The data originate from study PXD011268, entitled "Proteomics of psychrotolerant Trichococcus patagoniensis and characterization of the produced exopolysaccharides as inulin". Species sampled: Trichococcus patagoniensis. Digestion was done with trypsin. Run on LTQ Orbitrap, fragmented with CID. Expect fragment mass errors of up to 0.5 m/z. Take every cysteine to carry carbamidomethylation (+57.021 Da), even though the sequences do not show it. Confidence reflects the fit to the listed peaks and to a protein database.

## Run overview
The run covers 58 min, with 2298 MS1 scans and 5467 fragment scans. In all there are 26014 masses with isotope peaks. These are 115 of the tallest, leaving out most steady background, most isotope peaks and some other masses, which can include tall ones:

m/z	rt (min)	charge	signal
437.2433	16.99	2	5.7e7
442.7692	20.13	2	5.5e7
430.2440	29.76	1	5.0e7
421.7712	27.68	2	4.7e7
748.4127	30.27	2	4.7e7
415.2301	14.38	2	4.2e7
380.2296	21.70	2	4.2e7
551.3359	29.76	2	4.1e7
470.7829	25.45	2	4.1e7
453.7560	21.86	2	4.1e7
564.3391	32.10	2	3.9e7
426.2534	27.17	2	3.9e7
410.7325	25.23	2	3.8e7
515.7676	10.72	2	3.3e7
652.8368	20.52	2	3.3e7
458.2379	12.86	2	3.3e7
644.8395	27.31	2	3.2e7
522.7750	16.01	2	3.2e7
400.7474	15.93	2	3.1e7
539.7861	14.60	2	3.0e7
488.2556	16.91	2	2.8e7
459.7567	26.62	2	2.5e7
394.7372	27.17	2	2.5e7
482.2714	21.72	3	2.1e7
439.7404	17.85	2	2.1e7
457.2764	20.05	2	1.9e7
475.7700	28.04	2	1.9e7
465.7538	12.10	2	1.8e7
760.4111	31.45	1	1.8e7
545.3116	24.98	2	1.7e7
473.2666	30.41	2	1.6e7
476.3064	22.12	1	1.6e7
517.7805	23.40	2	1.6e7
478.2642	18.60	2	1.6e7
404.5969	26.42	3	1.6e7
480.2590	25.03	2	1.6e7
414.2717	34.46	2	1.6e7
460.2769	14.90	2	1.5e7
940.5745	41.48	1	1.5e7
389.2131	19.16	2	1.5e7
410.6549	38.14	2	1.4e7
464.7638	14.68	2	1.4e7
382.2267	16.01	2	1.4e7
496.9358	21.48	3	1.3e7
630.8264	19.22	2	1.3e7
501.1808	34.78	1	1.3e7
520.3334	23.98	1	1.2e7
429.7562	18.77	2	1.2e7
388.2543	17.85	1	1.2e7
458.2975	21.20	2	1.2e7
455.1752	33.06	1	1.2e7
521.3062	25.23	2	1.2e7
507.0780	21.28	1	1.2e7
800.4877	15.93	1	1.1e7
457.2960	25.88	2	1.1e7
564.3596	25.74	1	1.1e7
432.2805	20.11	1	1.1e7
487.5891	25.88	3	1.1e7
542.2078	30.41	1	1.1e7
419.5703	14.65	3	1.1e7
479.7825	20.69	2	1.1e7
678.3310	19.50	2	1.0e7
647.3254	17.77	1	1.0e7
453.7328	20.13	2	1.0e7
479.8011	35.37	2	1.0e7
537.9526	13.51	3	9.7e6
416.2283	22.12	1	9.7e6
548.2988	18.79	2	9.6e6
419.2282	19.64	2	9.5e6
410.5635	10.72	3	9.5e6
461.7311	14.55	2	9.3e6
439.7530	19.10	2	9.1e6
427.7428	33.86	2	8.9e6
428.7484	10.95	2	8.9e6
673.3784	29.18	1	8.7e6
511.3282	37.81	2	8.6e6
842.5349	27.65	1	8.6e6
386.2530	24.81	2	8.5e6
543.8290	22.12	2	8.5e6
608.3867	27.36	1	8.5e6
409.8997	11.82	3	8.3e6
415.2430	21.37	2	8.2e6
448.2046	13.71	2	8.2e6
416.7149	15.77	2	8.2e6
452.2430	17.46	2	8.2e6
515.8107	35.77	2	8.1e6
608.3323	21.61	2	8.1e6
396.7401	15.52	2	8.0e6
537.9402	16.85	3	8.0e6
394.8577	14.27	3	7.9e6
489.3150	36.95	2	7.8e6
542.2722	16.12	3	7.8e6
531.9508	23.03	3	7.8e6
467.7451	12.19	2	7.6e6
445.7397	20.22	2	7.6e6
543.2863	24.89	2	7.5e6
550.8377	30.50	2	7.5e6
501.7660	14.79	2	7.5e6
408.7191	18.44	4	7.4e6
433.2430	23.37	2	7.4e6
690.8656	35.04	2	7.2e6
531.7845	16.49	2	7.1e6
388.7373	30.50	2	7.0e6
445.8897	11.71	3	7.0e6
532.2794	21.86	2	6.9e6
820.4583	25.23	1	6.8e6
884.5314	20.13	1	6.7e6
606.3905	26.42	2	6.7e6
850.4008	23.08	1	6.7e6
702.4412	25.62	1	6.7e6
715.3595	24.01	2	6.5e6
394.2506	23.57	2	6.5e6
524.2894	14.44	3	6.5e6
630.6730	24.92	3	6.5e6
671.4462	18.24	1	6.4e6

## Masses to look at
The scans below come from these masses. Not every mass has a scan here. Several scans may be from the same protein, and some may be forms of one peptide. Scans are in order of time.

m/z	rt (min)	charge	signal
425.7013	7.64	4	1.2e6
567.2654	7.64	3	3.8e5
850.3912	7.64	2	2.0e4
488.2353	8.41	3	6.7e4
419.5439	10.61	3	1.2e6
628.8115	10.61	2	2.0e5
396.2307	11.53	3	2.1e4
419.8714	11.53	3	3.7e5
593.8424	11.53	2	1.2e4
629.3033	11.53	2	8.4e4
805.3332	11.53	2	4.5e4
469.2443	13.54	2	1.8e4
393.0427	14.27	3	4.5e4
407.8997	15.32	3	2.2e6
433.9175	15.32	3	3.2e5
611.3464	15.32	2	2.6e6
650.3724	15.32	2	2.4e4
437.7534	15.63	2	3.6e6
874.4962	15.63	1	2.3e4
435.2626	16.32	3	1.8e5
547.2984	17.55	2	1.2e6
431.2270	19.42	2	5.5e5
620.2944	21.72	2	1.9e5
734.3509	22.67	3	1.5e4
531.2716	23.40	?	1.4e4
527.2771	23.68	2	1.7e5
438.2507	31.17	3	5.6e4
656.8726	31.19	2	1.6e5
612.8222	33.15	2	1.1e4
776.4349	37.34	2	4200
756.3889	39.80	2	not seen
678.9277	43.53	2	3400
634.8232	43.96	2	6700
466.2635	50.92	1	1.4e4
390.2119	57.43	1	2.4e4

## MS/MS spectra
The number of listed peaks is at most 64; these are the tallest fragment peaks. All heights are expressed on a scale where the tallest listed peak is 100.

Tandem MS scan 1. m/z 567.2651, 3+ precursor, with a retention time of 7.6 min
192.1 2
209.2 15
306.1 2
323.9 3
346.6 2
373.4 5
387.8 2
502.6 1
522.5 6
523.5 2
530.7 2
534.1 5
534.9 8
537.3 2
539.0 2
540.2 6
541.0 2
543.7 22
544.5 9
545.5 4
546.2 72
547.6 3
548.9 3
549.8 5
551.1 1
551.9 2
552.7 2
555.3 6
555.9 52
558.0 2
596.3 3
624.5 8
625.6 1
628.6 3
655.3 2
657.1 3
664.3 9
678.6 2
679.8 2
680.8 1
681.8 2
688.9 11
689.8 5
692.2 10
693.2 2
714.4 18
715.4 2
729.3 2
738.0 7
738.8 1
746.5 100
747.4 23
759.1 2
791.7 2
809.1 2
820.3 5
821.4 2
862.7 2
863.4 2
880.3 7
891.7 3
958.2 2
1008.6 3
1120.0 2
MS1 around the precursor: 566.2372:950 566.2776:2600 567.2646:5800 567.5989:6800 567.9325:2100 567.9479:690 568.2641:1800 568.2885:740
Peak identities:
* 373.4 = y3 +VVR
* 692.2 = y6 +M[+15.9949]GD
* 820.3 = y7 +K
* 624.5 = y11++
* 688.9 = y12++ +E
* 746.5 = y13++ +D
* 543.7 = y14+++ +H
* 209.2 = b2 +AH
* 880.3 = b8
* 1008.6 = b9 +K
* 306.1 = b3-H2O
* 655.3 = b12-H2O++
* 664.3 = b12++ or b6-NH3
* 693.2 = y6 iso1
* 821.4 = y7 iso1
Best candidate: AHDENNQAKM[+15.9949]GDVVR
Assignment confidence: 0.99

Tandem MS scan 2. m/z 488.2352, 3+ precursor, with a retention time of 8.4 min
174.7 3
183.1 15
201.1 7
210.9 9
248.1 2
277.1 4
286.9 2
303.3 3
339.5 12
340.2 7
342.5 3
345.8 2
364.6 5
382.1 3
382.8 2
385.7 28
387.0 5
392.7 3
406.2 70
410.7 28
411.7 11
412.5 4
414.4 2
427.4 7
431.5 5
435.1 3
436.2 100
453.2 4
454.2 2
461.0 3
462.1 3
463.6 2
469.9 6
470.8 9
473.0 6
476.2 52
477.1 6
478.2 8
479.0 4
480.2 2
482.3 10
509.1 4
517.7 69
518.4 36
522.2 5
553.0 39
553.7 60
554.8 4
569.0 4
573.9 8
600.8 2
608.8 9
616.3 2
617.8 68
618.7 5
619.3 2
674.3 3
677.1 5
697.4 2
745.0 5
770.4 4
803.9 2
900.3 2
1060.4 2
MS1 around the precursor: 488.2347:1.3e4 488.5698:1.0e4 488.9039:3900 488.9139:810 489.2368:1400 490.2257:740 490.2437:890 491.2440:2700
Peak identities:
* 303.3 = y2 +QR
* 770.4 = y6
* 385.7 = y6++
* 436.2 = y7++ +T
* 517.7 = y8++ +Y
* 553.7 = y9++ +A
* 617.8 = y10++ +E
* 608.8 = y10-H2O++
* 210.9 = b2-H2O
* 340.2 = b3-H2O
* 201.1 = a2
* 482.3 = parent-H2O+++
Best candidate: EVEAYTSHDKQR
Assignment confidence: 0.99

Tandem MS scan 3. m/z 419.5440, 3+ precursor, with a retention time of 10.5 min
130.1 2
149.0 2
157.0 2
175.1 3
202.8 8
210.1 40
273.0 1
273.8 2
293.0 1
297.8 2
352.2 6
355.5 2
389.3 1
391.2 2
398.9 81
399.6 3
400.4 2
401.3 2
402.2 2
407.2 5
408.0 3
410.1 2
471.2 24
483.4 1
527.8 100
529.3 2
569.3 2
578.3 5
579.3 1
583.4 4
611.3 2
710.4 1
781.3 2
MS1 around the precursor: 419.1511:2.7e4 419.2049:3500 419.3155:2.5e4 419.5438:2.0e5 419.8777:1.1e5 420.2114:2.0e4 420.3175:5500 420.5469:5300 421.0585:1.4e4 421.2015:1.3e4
Peak identities:
* 611.3 = y5
* 710.4 = y6 +V
* 781.3 = y7 +A
* 471.2 = y8++ +C
* 527.8 = y9++ +I
* 352.2 = y9+++
* 578.3 = y10++ +T
* 202.8 = b2 +TT
* 157.0 = y1-H2O
Best candidate: TTICAVQHNGR
Assignment confidence: 0.99

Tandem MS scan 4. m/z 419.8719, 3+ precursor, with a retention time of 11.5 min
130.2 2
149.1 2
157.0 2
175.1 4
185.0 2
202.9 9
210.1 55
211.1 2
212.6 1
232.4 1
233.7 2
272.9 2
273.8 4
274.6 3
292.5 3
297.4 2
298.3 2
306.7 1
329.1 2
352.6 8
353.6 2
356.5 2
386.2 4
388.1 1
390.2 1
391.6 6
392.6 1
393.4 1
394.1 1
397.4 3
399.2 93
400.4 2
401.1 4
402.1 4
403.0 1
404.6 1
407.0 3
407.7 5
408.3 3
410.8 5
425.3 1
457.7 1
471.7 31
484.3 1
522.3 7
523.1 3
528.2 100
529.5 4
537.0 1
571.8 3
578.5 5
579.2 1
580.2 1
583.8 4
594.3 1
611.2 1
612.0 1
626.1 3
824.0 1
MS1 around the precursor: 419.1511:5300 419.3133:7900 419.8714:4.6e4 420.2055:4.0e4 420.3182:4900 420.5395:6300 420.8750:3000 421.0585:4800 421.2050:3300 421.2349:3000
Against scan 3, the neutral mass is about 0.98 Da heavier. The peaks in common include scan 3's b2, y9++ and y9+++.
Peak identities:
* 356.5 = y6++
* 391.6 = y7++ +A
* 471.7 = y8++ +C
* 528.2 = y9++ +I
* 352.6 = y9+++
* 202.9 = b2 +TT
* 329.1 = y3-H2O
Best candidate: TTICAVQHN[+0.9840]GR
Assignment confidence: 0.95

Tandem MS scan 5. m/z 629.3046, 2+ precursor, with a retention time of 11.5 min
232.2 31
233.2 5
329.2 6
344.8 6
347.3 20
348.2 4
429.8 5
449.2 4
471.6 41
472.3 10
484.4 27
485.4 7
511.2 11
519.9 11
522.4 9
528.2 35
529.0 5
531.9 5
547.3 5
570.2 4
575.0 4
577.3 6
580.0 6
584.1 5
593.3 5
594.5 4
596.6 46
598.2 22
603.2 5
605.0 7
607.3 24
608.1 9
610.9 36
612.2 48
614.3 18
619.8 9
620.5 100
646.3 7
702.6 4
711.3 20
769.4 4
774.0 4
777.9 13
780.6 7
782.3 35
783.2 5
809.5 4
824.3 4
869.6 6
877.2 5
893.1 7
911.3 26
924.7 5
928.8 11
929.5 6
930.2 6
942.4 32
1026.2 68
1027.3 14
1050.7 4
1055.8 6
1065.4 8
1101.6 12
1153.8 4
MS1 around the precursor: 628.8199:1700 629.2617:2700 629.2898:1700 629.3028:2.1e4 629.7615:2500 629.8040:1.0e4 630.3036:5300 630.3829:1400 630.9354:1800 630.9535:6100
Peak identities:
* 232.2 = y2 +GR
* 347.3 = y3 +N[+0.9840]
* 484.4 = y4 +H
* 612.2 = y5 +Q
* 711.3 = y6 +V
* 782.3 = y7 +A
* 942.4 = y8 +C
* 471.6 = y8++
* 528.2 = y9++ +I
* 547.3 = b5
* 646.3 = b6 +V
* 911.3 = b8 +QH
* 1026.2 = b9 +N[+0.9840]
* 329.2 = y3-H2O
* 1065.4 = b10-H2O
* 620.5 = parent-H2O++
* 485.4 = y4 iso1
* 783.2 = y7 iso1
* 1027.3 = b9 iso1
Best candidate: TTICAVQHN[+0.9840]GR
Assignment confidence: 0.99

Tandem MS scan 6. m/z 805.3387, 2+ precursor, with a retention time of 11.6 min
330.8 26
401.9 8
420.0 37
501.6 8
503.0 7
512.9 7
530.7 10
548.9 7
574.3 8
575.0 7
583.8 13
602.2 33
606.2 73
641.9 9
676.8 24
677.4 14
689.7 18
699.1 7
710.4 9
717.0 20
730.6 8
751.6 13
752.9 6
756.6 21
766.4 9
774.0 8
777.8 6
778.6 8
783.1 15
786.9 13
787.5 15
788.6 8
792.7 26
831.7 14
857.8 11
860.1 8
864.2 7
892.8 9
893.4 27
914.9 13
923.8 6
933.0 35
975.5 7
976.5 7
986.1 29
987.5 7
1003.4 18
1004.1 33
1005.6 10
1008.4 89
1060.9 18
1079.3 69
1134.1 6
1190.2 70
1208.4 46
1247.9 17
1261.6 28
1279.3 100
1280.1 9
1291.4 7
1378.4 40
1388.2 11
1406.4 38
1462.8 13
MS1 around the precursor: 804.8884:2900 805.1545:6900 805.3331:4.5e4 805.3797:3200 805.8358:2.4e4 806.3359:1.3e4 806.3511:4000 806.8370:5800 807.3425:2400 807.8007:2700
Peak identities:
* 420.0 = y4
* 548.9 = y5 +E
* 606.2 = y6 +G
* 893.4 = y9 +DTA
* 1008.4 = y10 +D
* 1079.3 = y11 +A
* 1208.4 = y12 +E
* 1279.3 = y13 +A
* 1378.4 = y14 +V
* 689.7 = y14++
* 330.8 = b3 +ACV
* 401.9 = b4 +A
* 602.2 = b6 +EA
* 717.0 = b7 +D
* 933.0 = b9 +DT
* 1004.1 = b10 +A
* 1190.2 = b12 +GE
* 1291.4 = b13 +T
* 1406.4 = b14 +D
* 512.9 = b5-H2O
* 699.1 = b7-H2O
* 986.1 = b10-H2O
* 503.0 = a5
* 1280.1 = y13 iso1
Best candidate: ACVAEADDTAGETDGK
Assignment confidence: 0.99

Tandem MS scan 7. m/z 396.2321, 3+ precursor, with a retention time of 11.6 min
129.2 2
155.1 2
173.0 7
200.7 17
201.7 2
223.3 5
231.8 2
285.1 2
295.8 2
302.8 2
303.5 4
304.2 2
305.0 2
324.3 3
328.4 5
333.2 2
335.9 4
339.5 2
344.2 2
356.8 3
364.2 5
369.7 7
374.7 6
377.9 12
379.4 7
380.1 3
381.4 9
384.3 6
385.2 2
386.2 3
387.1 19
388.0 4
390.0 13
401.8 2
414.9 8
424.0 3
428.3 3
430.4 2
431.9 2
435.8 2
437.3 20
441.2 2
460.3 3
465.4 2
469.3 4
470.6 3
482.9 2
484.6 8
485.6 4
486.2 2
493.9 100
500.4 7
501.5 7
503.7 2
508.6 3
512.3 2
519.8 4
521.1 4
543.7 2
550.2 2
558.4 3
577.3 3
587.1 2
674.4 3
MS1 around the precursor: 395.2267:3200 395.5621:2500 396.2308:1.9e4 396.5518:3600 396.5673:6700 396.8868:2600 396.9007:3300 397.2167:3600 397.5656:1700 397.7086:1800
Peak identities:
* 674.4 = y7
* 437.3 = y9++ +AK
* 493.9 = y10++ +I
Best candidate: AEIAKQASAVAK
Assignment confidence: 0.98

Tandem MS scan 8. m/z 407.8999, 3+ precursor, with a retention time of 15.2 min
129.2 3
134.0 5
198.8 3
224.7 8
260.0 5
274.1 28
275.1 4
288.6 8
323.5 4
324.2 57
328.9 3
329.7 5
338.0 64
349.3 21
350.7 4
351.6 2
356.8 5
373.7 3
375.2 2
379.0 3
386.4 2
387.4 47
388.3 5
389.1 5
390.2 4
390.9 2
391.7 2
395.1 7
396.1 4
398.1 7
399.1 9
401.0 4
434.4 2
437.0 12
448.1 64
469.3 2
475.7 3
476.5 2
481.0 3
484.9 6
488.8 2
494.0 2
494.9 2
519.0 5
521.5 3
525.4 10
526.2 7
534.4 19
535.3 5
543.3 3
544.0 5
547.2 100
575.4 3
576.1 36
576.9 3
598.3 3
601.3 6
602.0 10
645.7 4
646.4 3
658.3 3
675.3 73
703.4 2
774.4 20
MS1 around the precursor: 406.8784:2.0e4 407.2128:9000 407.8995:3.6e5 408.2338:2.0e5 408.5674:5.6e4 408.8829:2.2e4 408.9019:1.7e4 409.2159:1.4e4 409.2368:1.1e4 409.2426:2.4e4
Peak identities:
* 349.3 = y3 +SDK
* 448.1 = y4 +V
* 274.1 = y5++ +V
* 324.2 = y6++ +V
* 288.6 = b5++
* 675.3 = b6 +V
* 338.0 = b6++
* 774.4 = b7 +V
* 387.4 = b7++
* 437.0 = b8++ +V
* 547.2 = y5 or y10++
Best candidate: KVYQGVVVSDK
Assignment confidence: 0.99

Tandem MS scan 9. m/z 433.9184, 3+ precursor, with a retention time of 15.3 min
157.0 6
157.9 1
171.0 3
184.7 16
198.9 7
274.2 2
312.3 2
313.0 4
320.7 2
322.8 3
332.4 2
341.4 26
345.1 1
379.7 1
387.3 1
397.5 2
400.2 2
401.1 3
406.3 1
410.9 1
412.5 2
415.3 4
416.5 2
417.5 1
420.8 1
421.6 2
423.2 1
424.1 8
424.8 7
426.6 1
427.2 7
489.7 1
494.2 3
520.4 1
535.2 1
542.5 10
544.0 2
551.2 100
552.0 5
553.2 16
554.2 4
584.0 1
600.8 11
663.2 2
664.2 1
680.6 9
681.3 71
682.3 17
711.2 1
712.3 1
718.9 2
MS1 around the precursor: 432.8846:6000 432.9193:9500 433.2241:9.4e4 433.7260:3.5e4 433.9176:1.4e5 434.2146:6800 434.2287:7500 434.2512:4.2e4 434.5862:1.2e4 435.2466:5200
Peak identities:
* 494.2 = y9++
* 551.2 = y10++ +N
* 600.8 = y11++ +V
* 313.0 = b3 +VVN
* 171.0 = a2
* 542.5 = y10-H2O++ or b5
Best candidate: VVNTQGLKGEVR
Assignment confidence: 0.99

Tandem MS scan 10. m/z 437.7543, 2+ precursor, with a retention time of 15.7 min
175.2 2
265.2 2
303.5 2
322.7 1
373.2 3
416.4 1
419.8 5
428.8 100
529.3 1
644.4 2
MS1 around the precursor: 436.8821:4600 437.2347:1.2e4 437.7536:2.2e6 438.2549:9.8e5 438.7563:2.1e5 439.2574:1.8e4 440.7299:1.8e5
Peak identities:
* 175.2 = y1 +R
* 416.4 = y3 +LK
* 373.2 = y6++ +TDL
* 428.8 = parent-H2O++
Best candidate: ETDLLKR
Assignment confidence: 0.99

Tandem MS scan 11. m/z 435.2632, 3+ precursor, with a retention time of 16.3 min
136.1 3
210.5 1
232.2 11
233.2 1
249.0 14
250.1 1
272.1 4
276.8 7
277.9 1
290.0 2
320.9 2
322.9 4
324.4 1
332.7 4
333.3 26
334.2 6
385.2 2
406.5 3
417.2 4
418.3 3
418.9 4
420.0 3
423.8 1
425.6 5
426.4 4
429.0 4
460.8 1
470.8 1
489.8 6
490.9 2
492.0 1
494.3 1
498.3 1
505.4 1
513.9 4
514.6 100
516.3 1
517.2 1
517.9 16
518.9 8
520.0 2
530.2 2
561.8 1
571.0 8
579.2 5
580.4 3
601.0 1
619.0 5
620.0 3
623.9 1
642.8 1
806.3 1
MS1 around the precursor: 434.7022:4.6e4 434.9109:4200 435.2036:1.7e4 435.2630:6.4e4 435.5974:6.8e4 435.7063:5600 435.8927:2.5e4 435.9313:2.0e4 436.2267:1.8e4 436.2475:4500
Peak identities:
* 272.1 = y2 +PR
* 406.5 = y7++
* 514.6 = y9++ +SE
* 571.0 = y10++ +I
* 333.3 = y6-H2O++
* 249.0 = a2
Best candidate: YISEKGKILPR
Assignment confidence: 0.99

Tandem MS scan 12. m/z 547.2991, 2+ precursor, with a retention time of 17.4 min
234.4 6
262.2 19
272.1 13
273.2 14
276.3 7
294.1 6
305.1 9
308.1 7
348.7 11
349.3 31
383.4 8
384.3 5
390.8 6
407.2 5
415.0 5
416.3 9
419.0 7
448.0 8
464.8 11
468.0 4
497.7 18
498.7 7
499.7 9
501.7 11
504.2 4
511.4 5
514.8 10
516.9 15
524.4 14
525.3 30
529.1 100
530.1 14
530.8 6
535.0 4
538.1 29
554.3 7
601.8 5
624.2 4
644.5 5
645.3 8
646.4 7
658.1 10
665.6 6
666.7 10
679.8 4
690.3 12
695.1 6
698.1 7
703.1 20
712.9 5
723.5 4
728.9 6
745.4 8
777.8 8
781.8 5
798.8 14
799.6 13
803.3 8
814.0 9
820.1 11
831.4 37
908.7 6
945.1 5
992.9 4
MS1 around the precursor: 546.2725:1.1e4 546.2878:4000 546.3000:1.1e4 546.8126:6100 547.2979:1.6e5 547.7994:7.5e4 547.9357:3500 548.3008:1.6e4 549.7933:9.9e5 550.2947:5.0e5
Peak identities:
* 262.2 = y2 +DK
* 349.3 = y3 +S
* 831.4 = y8
* 416.3 = y8++
* 497.7 = y9++ +Y
* 745.4 = b7
* 529.1 = b5-H2O
* 538.1 = parent-H2O++
* 530.1 = b5-H2O iso1
Best candidate: VYQGVVVSDK
Assignment confidence: 0.99

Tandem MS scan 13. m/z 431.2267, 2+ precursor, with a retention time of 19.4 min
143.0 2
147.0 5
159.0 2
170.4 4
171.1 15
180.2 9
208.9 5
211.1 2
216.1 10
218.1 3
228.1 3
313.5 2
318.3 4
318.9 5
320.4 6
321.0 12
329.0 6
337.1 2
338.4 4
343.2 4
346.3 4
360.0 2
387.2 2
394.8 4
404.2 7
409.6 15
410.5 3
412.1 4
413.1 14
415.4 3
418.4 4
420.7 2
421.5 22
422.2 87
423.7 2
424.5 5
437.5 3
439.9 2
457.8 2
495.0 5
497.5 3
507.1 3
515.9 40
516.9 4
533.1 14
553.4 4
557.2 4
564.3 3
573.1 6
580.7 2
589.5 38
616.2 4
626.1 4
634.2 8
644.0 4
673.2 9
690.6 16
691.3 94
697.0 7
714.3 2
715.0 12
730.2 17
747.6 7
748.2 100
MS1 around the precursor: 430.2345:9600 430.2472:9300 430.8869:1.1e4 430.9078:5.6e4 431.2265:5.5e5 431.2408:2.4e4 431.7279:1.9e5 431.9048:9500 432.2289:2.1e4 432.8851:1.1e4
Peak identities:
* 147.0 = y1 +K
* 218.1 = y2 +A
* 404.2 = y3 +W
* 533.1 = y4 +E
* 634.2 = y5 +T
* 691.3 = y6 +G
* 748.2 = y7 +G
* 171.1 = b2 +LG
* 228.1 = b3 +G
* 329.0 = b4 +T
* 387.2 = y3-NH3
* 673.2 = y6-H2O
* 143.0 = a2
* 422.2 = parent-H2O++
* 159.0 = imm. W
Best candidate: LGGTEWAK
Assignment confidence: 0.99

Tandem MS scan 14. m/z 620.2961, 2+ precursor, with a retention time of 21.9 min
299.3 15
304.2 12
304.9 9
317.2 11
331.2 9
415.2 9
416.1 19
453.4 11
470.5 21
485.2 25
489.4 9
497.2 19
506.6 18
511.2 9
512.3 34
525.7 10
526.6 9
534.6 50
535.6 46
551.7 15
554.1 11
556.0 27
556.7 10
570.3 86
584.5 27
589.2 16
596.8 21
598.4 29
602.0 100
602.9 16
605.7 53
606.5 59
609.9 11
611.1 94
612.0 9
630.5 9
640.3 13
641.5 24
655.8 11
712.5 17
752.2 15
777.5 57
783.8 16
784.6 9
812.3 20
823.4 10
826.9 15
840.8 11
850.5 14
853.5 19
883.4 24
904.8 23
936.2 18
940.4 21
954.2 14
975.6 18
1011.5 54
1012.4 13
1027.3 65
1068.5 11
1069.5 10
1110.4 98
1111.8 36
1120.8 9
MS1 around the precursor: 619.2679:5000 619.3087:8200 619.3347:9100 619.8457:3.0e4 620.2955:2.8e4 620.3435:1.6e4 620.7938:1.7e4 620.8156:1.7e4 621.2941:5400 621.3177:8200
Peak identities:
* 304.2 = y2 +ER
* 752.2 = y6
* 853.5 = y7 +T
* 940.4 = y8 +S
* 1027.3 = y9 +S
* 611.1 = parent-H2O++
Best candidate: VISSTDFADER
Assignment confidence: 0.75
Not ruled out: other (confidence 0.25)

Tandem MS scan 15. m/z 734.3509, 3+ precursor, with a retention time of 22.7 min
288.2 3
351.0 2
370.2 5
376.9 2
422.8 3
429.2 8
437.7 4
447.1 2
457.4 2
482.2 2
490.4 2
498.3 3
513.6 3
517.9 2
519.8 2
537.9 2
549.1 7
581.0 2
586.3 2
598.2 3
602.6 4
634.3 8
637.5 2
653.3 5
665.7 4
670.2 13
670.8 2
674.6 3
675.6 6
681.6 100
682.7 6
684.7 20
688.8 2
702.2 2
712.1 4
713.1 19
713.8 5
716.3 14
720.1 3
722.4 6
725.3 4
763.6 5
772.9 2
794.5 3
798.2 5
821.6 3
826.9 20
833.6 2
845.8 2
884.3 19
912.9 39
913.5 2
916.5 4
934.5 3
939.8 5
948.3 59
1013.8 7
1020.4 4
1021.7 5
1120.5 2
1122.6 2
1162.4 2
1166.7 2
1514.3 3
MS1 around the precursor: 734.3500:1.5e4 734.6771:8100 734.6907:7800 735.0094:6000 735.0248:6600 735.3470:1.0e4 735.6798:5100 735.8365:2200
Peak identities:
* 684.7 = y13++
* 826.9 = y16++ +GQV
* 884.3 = y17++ +D
* 912.9 = y18++ +G
* 948.3 = y19++ +A
* 681.6 = y20+++ +M[+15.9949]
* 549.1 = b6
* 716.3 = b8-H2O
Best candidate: SAM[+15.9949]AGDGQVTM[+15.9949]GESVIMKGTAK
Assignment confidence: 0.75
Not ruled out: SAM[+15.9949]AGDGQVTMGESVIM[+15.9949]KGTAK (confidence 0.10)
Too few site-determining ions to place the modification firmly.

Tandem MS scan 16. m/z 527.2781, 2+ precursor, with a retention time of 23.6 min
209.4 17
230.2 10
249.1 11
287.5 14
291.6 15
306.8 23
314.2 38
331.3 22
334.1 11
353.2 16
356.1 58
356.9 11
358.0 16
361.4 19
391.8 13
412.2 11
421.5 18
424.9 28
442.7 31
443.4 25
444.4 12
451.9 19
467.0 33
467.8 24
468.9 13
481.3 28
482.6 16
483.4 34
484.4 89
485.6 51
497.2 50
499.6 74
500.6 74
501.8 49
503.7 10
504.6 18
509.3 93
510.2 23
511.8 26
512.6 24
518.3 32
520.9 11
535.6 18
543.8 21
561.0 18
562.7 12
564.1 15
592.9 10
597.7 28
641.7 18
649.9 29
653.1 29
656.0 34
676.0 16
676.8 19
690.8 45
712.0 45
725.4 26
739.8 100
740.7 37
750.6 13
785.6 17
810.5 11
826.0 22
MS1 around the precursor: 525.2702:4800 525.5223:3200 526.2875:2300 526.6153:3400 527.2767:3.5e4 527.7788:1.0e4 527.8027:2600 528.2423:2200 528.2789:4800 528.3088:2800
Peak identities: none made
Best candidate: unassigned

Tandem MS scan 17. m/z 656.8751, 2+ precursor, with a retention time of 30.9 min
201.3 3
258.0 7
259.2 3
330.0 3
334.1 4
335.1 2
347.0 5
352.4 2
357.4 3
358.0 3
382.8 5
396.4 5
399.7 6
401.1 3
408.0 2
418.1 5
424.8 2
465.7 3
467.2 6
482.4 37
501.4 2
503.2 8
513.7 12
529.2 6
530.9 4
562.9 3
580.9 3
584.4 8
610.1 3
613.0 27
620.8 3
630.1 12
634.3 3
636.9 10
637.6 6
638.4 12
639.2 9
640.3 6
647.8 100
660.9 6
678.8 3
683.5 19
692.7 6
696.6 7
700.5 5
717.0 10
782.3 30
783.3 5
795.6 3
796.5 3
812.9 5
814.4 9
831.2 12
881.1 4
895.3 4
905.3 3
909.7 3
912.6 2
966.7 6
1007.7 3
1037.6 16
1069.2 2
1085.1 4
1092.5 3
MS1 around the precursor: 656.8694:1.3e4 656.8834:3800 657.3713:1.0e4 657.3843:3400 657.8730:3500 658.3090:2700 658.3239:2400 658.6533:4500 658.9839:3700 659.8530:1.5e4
Peak identities:
* 482.4 = y4
* 683.5 = y6 +SN
* 782.3 = y7 +V
* 895.3 = y8 +I
* 1037.6 = y10 +AA
* 347.0 = b3 +QFA
* 418.1 = b4 +A
* 630.1 = b6 +IV
* 717.0 = b7 +S
* 831.2 = b8 +N
* 258.0 = b2-H2O
* 330.0 = b3-NH3
* 401.1 = b4-NH3
* 814.4 = b8-NH3
* 503.2 = a5
* 647.8 = parent-H2O++
* 783.3 = y7 iso1
Best candidate: QFAAIVSNPPIR
Assignment confidence: 0.99

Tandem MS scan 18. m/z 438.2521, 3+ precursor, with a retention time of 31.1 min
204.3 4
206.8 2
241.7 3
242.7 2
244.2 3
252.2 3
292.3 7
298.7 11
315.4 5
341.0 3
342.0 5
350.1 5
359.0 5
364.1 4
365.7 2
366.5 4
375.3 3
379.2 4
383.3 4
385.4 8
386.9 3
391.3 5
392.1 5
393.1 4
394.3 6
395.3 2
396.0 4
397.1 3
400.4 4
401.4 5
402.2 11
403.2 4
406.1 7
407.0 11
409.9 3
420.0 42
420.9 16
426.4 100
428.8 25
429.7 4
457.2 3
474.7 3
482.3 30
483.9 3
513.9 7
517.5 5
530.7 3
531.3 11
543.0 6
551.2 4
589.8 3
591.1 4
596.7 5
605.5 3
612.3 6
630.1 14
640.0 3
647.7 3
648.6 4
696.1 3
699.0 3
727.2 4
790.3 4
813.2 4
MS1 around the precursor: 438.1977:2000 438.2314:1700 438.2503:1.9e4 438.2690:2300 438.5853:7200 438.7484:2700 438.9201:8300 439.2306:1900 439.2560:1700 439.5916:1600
Peak identities:
* 385.4 = y3 +PIR
* 482.3 = y4 +P
* 298.7 = y5++ +N
* 531.3 = b5
* 630.1 = b6 +V
Best candidate: QFAAIVSNPPIR
Assignment confidence: 0.99

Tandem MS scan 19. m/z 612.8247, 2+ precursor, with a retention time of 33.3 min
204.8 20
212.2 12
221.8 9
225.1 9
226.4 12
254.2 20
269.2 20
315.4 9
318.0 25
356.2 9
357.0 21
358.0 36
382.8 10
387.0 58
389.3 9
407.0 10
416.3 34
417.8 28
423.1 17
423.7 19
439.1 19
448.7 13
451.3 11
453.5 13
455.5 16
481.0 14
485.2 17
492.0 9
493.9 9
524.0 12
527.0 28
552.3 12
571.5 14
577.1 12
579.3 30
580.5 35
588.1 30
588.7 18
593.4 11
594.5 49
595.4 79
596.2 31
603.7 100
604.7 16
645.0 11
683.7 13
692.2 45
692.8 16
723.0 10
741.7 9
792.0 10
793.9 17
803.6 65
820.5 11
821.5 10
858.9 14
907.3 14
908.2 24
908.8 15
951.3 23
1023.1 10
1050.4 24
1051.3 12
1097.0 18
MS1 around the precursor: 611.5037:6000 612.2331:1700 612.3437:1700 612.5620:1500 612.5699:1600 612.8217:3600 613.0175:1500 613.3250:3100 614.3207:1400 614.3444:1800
Peak identities:
* 416.3 = y3 +QLR
* 579.3 = y4 +Y
* 692.2 = y5 +L
* 820.5 = y6 +Q
* 907.3 = y7 +S
* 318.0 = b3 +M[+15.9949]GL
* 1050.4 = b9
* 387.0 = b4-H2O
* 603.7 = parent-H2O++
* 1051.3 = b9 iso1
Best candidate: M[+15.9949]GLSQLYQLR
Assignment confidence: 0.99

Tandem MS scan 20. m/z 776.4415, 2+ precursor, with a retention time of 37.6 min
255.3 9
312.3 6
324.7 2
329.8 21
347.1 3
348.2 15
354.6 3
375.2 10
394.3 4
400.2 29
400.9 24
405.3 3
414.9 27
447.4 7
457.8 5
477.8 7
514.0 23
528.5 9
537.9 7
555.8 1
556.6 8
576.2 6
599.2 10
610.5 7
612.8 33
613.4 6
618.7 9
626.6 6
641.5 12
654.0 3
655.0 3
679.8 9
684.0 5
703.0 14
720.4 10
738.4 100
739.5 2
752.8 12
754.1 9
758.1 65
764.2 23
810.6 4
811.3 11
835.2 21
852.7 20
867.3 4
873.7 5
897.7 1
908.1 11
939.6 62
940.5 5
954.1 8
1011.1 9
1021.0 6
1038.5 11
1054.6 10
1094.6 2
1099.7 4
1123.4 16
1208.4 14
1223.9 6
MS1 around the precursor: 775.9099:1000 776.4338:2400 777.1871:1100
Peak identities:
* 641.5 = y6
* 738.4 = y7 +P
* 939.6 = y9 +SN
* 1038.5 = y10 +V
* 576.2 = y11++ +I
* 329.8 = b3 +[-17.0265]-QFA
* 514.0 = b5 +AI
* 613.4 = b6 +V
* 739.5 = y7 iso1
* 940.5 = y9 iso1
Best candidate: [-17.0265]-QFAAIVSNPPIRAGK
Assignment confidence: 0.90

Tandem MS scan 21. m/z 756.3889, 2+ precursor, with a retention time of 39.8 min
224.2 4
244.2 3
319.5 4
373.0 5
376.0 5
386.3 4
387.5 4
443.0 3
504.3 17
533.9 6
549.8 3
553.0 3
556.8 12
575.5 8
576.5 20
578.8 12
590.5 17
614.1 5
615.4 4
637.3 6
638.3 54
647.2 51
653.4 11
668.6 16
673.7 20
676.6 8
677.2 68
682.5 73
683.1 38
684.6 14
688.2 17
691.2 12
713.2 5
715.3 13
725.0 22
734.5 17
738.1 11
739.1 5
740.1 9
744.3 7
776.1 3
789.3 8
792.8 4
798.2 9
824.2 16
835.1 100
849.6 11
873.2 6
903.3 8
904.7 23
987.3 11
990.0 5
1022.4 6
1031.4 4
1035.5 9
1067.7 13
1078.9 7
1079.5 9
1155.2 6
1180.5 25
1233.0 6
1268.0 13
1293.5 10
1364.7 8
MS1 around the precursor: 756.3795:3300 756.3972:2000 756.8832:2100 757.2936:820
Peak identities:
* 677.2 = y6
* 824.2 = y7 +M[+15.9949]
* 1155.2 = y10 +M[+15.9949]AL
* 244.2 = b2 +SR
* 504.3 = b4 +IM[+15.9949]
* 688.2 = b6 +AL
* 835.1 = b7 +M[+15.9949]
* 1079.5 = b9 +PF
* 1180.5 = b10 +T
* 1293.5 = b11 +L
* 647.2 = b11++
* 1364.7 = b12 +A
* 682.5 = b12++
* 638.3 = b11-H2O++
Best candidate: SRIM[+15.9949]ALM[+15.9949]PFTLAE
Assignment confidence: 0.99

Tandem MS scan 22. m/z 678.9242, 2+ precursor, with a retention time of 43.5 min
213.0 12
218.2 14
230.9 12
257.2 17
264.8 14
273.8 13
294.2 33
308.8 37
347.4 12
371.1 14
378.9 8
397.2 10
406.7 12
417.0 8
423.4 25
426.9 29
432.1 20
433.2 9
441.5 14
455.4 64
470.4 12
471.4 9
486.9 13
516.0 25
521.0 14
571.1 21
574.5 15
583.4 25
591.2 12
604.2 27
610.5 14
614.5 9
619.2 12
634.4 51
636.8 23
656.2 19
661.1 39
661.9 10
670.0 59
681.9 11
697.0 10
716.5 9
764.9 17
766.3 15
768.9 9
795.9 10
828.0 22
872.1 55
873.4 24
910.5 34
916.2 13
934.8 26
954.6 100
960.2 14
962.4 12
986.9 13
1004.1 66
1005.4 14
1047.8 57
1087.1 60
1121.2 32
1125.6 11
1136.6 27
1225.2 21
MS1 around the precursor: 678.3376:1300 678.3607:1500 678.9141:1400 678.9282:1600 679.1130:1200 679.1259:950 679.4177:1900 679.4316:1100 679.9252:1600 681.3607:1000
Peak identities: none made
Best candidate: no reliable match

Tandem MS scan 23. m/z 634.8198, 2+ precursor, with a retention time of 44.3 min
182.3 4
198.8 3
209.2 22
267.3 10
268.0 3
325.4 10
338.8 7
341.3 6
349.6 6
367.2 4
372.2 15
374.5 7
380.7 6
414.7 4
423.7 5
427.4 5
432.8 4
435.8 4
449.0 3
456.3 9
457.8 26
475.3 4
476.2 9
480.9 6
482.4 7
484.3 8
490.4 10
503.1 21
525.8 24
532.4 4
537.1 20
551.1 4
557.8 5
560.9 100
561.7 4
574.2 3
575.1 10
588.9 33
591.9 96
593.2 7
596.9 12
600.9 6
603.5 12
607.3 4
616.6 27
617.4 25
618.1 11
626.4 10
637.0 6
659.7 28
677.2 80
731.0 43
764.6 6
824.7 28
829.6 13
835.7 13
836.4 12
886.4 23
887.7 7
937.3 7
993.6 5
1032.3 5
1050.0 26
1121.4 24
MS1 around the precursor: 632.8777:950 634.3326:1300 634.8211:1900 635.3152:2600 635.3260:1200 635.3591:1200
Against scan 21, the neutral mass is about 243.14 Da lighter. Shared peaks include that scan's y6. Moved by the same mass: that scan's b7 to 591.9 (b5 here), b9 to 836.4 (b7 here), b12 to 1121.4 (b10 here).
Peak identities:
* 677.2 = y6
* 591.9 = b5
* 836.4 = b7 +PF
* 1121.4 = b10 +TLA
* 574.2 = b5-H2O
* 1032.3 = b9-H2O
Best candidate: IM[+15.9949]ALM[+15.9949]PFTLAE
Assignment confidence: 0.99

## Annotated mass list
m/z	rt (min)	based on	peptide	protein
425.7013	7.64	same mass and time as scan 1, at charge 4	AHDENNQAKM[+15.9949]GDVVR	rpsQ
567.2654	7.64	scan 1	AHDENNQAKM[+15.9949]GDVVR	rpsQ
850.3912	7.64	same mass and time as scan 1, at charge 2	AHDENNQAKM[+15.9949]GDVVR	rpsQ
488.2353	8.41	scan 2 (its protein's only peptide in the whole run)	EVEAYTSHDKQR	Lipopolysaccharide/colanic/teichoic acid biosynthesis glycosyltransferase (A0A2T5IQ67) (rests on one peptide)
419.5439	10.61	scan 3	TTICAVQHNGR	hslV
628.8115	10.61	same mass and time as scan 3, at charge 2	TTICAVQHNGR	hslV
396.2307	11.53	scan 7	AEIAKQASAVAK	mfd
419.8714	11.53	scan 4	TTICAVQHN[+0.9840]GR	hslV
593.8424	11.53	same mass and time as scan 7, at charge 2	AEIAKQASAVAK	mfd
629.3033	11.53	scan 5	TTICAVQHN[+0.9840]GR	hslV
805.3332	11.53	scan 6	ACVAEADDTAGETDGK	mfd
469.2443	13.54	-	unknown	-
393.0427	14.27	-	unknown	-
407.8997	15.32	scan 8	KVYQGVVVSDK	rpsQ
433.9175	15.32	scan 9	VVNTQGLKGEVR	rimM
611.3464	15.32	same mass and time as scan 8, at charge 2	KVYQGVVVSDK	rpsQ
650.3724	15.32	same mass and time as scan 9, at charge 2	VVNTQGLKGEVR	rimM
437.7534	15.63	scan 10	ETDLLKR	rpsR
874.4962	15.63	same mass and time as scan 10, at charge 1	ETDLLKR	rpsR
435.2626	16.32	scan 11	YISEKGKILPR	rpsR
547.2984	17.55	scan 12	VYQGVVVSDK	rpsQ
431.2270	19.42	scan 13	LGGTEWAK	mfd
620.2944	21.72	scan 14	VISSTDFADER (uncertain)	rimM, if the peptide is right
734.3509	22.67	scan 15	SAM[+15.9949]AGDGQVTM[+15.9949]GESVIMKGTAK (site uncertain)	hslV
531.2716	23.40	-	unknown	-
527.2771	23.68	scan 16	unknown	-
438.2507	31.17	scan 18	QFAAIVSNPPIR	16S rRNA m(2)G 1207 methyltransferase (A0A2T5IJC3)
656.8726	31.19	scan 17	QFAAIVSNPPIR	16S rRNA m(2)G 1207 methyltransferase (A0A2T5IJC3)
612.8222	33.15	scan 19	M[+15.9949]GLSQLYQLR	mfd
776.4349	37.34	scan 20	[-17.0265]-QFAAIVSNPPIRAGK	16S rRNA m(2)G 1207 methyltransferase (A0A2T5IJC3)
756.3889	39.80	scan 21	SRIM[+15.9949]ALM[+15.9949]PFTLAE	rpsR
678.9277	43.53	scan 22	unknown	-
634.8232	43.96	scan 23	IM[+15.9949]ALM[+15.9949]PFTLAE	rpsR
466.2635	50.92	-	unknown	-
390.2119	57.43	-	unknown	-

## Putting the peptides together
- Scans 1, 8 and 12: 3 peptides of Small ribosomal subunit protein uS17 (rpsQ, A0A2T5IP95). These scans cover residues 9-19 and 49-63 of its 88 residues.
- Scans 3, 4, 5 and 15: 2 peptides of ATP-dependent protease subunit HslV (hslV, A0A2T5IKX3). These scans cover residues 2-34 of its 174 residues.
- Scans 6, 7, 13 and 19: 4 peptides of Transcription-repair-coupling factor (mfd, A0A2T5IPB0). These scans cover residues 233-244, 566-573, 912-921 and 1163-1178 of its 1178 residues.
- Scans 10, 11, 21 and 23: 4 peptides of Small ribosomal subunit protein bS18 (rpsR, A0A2T5III7). These scans cover residues 31-48 and 68-80 of its 80 residues.
- Scans 17, 18 and 20: 2 peptides of 16S rRNA m(2)G 1207 methyltransferase (C8U37_1114, A0A2T5IJC3). These scans cover residues 127-141 of its 202 residues.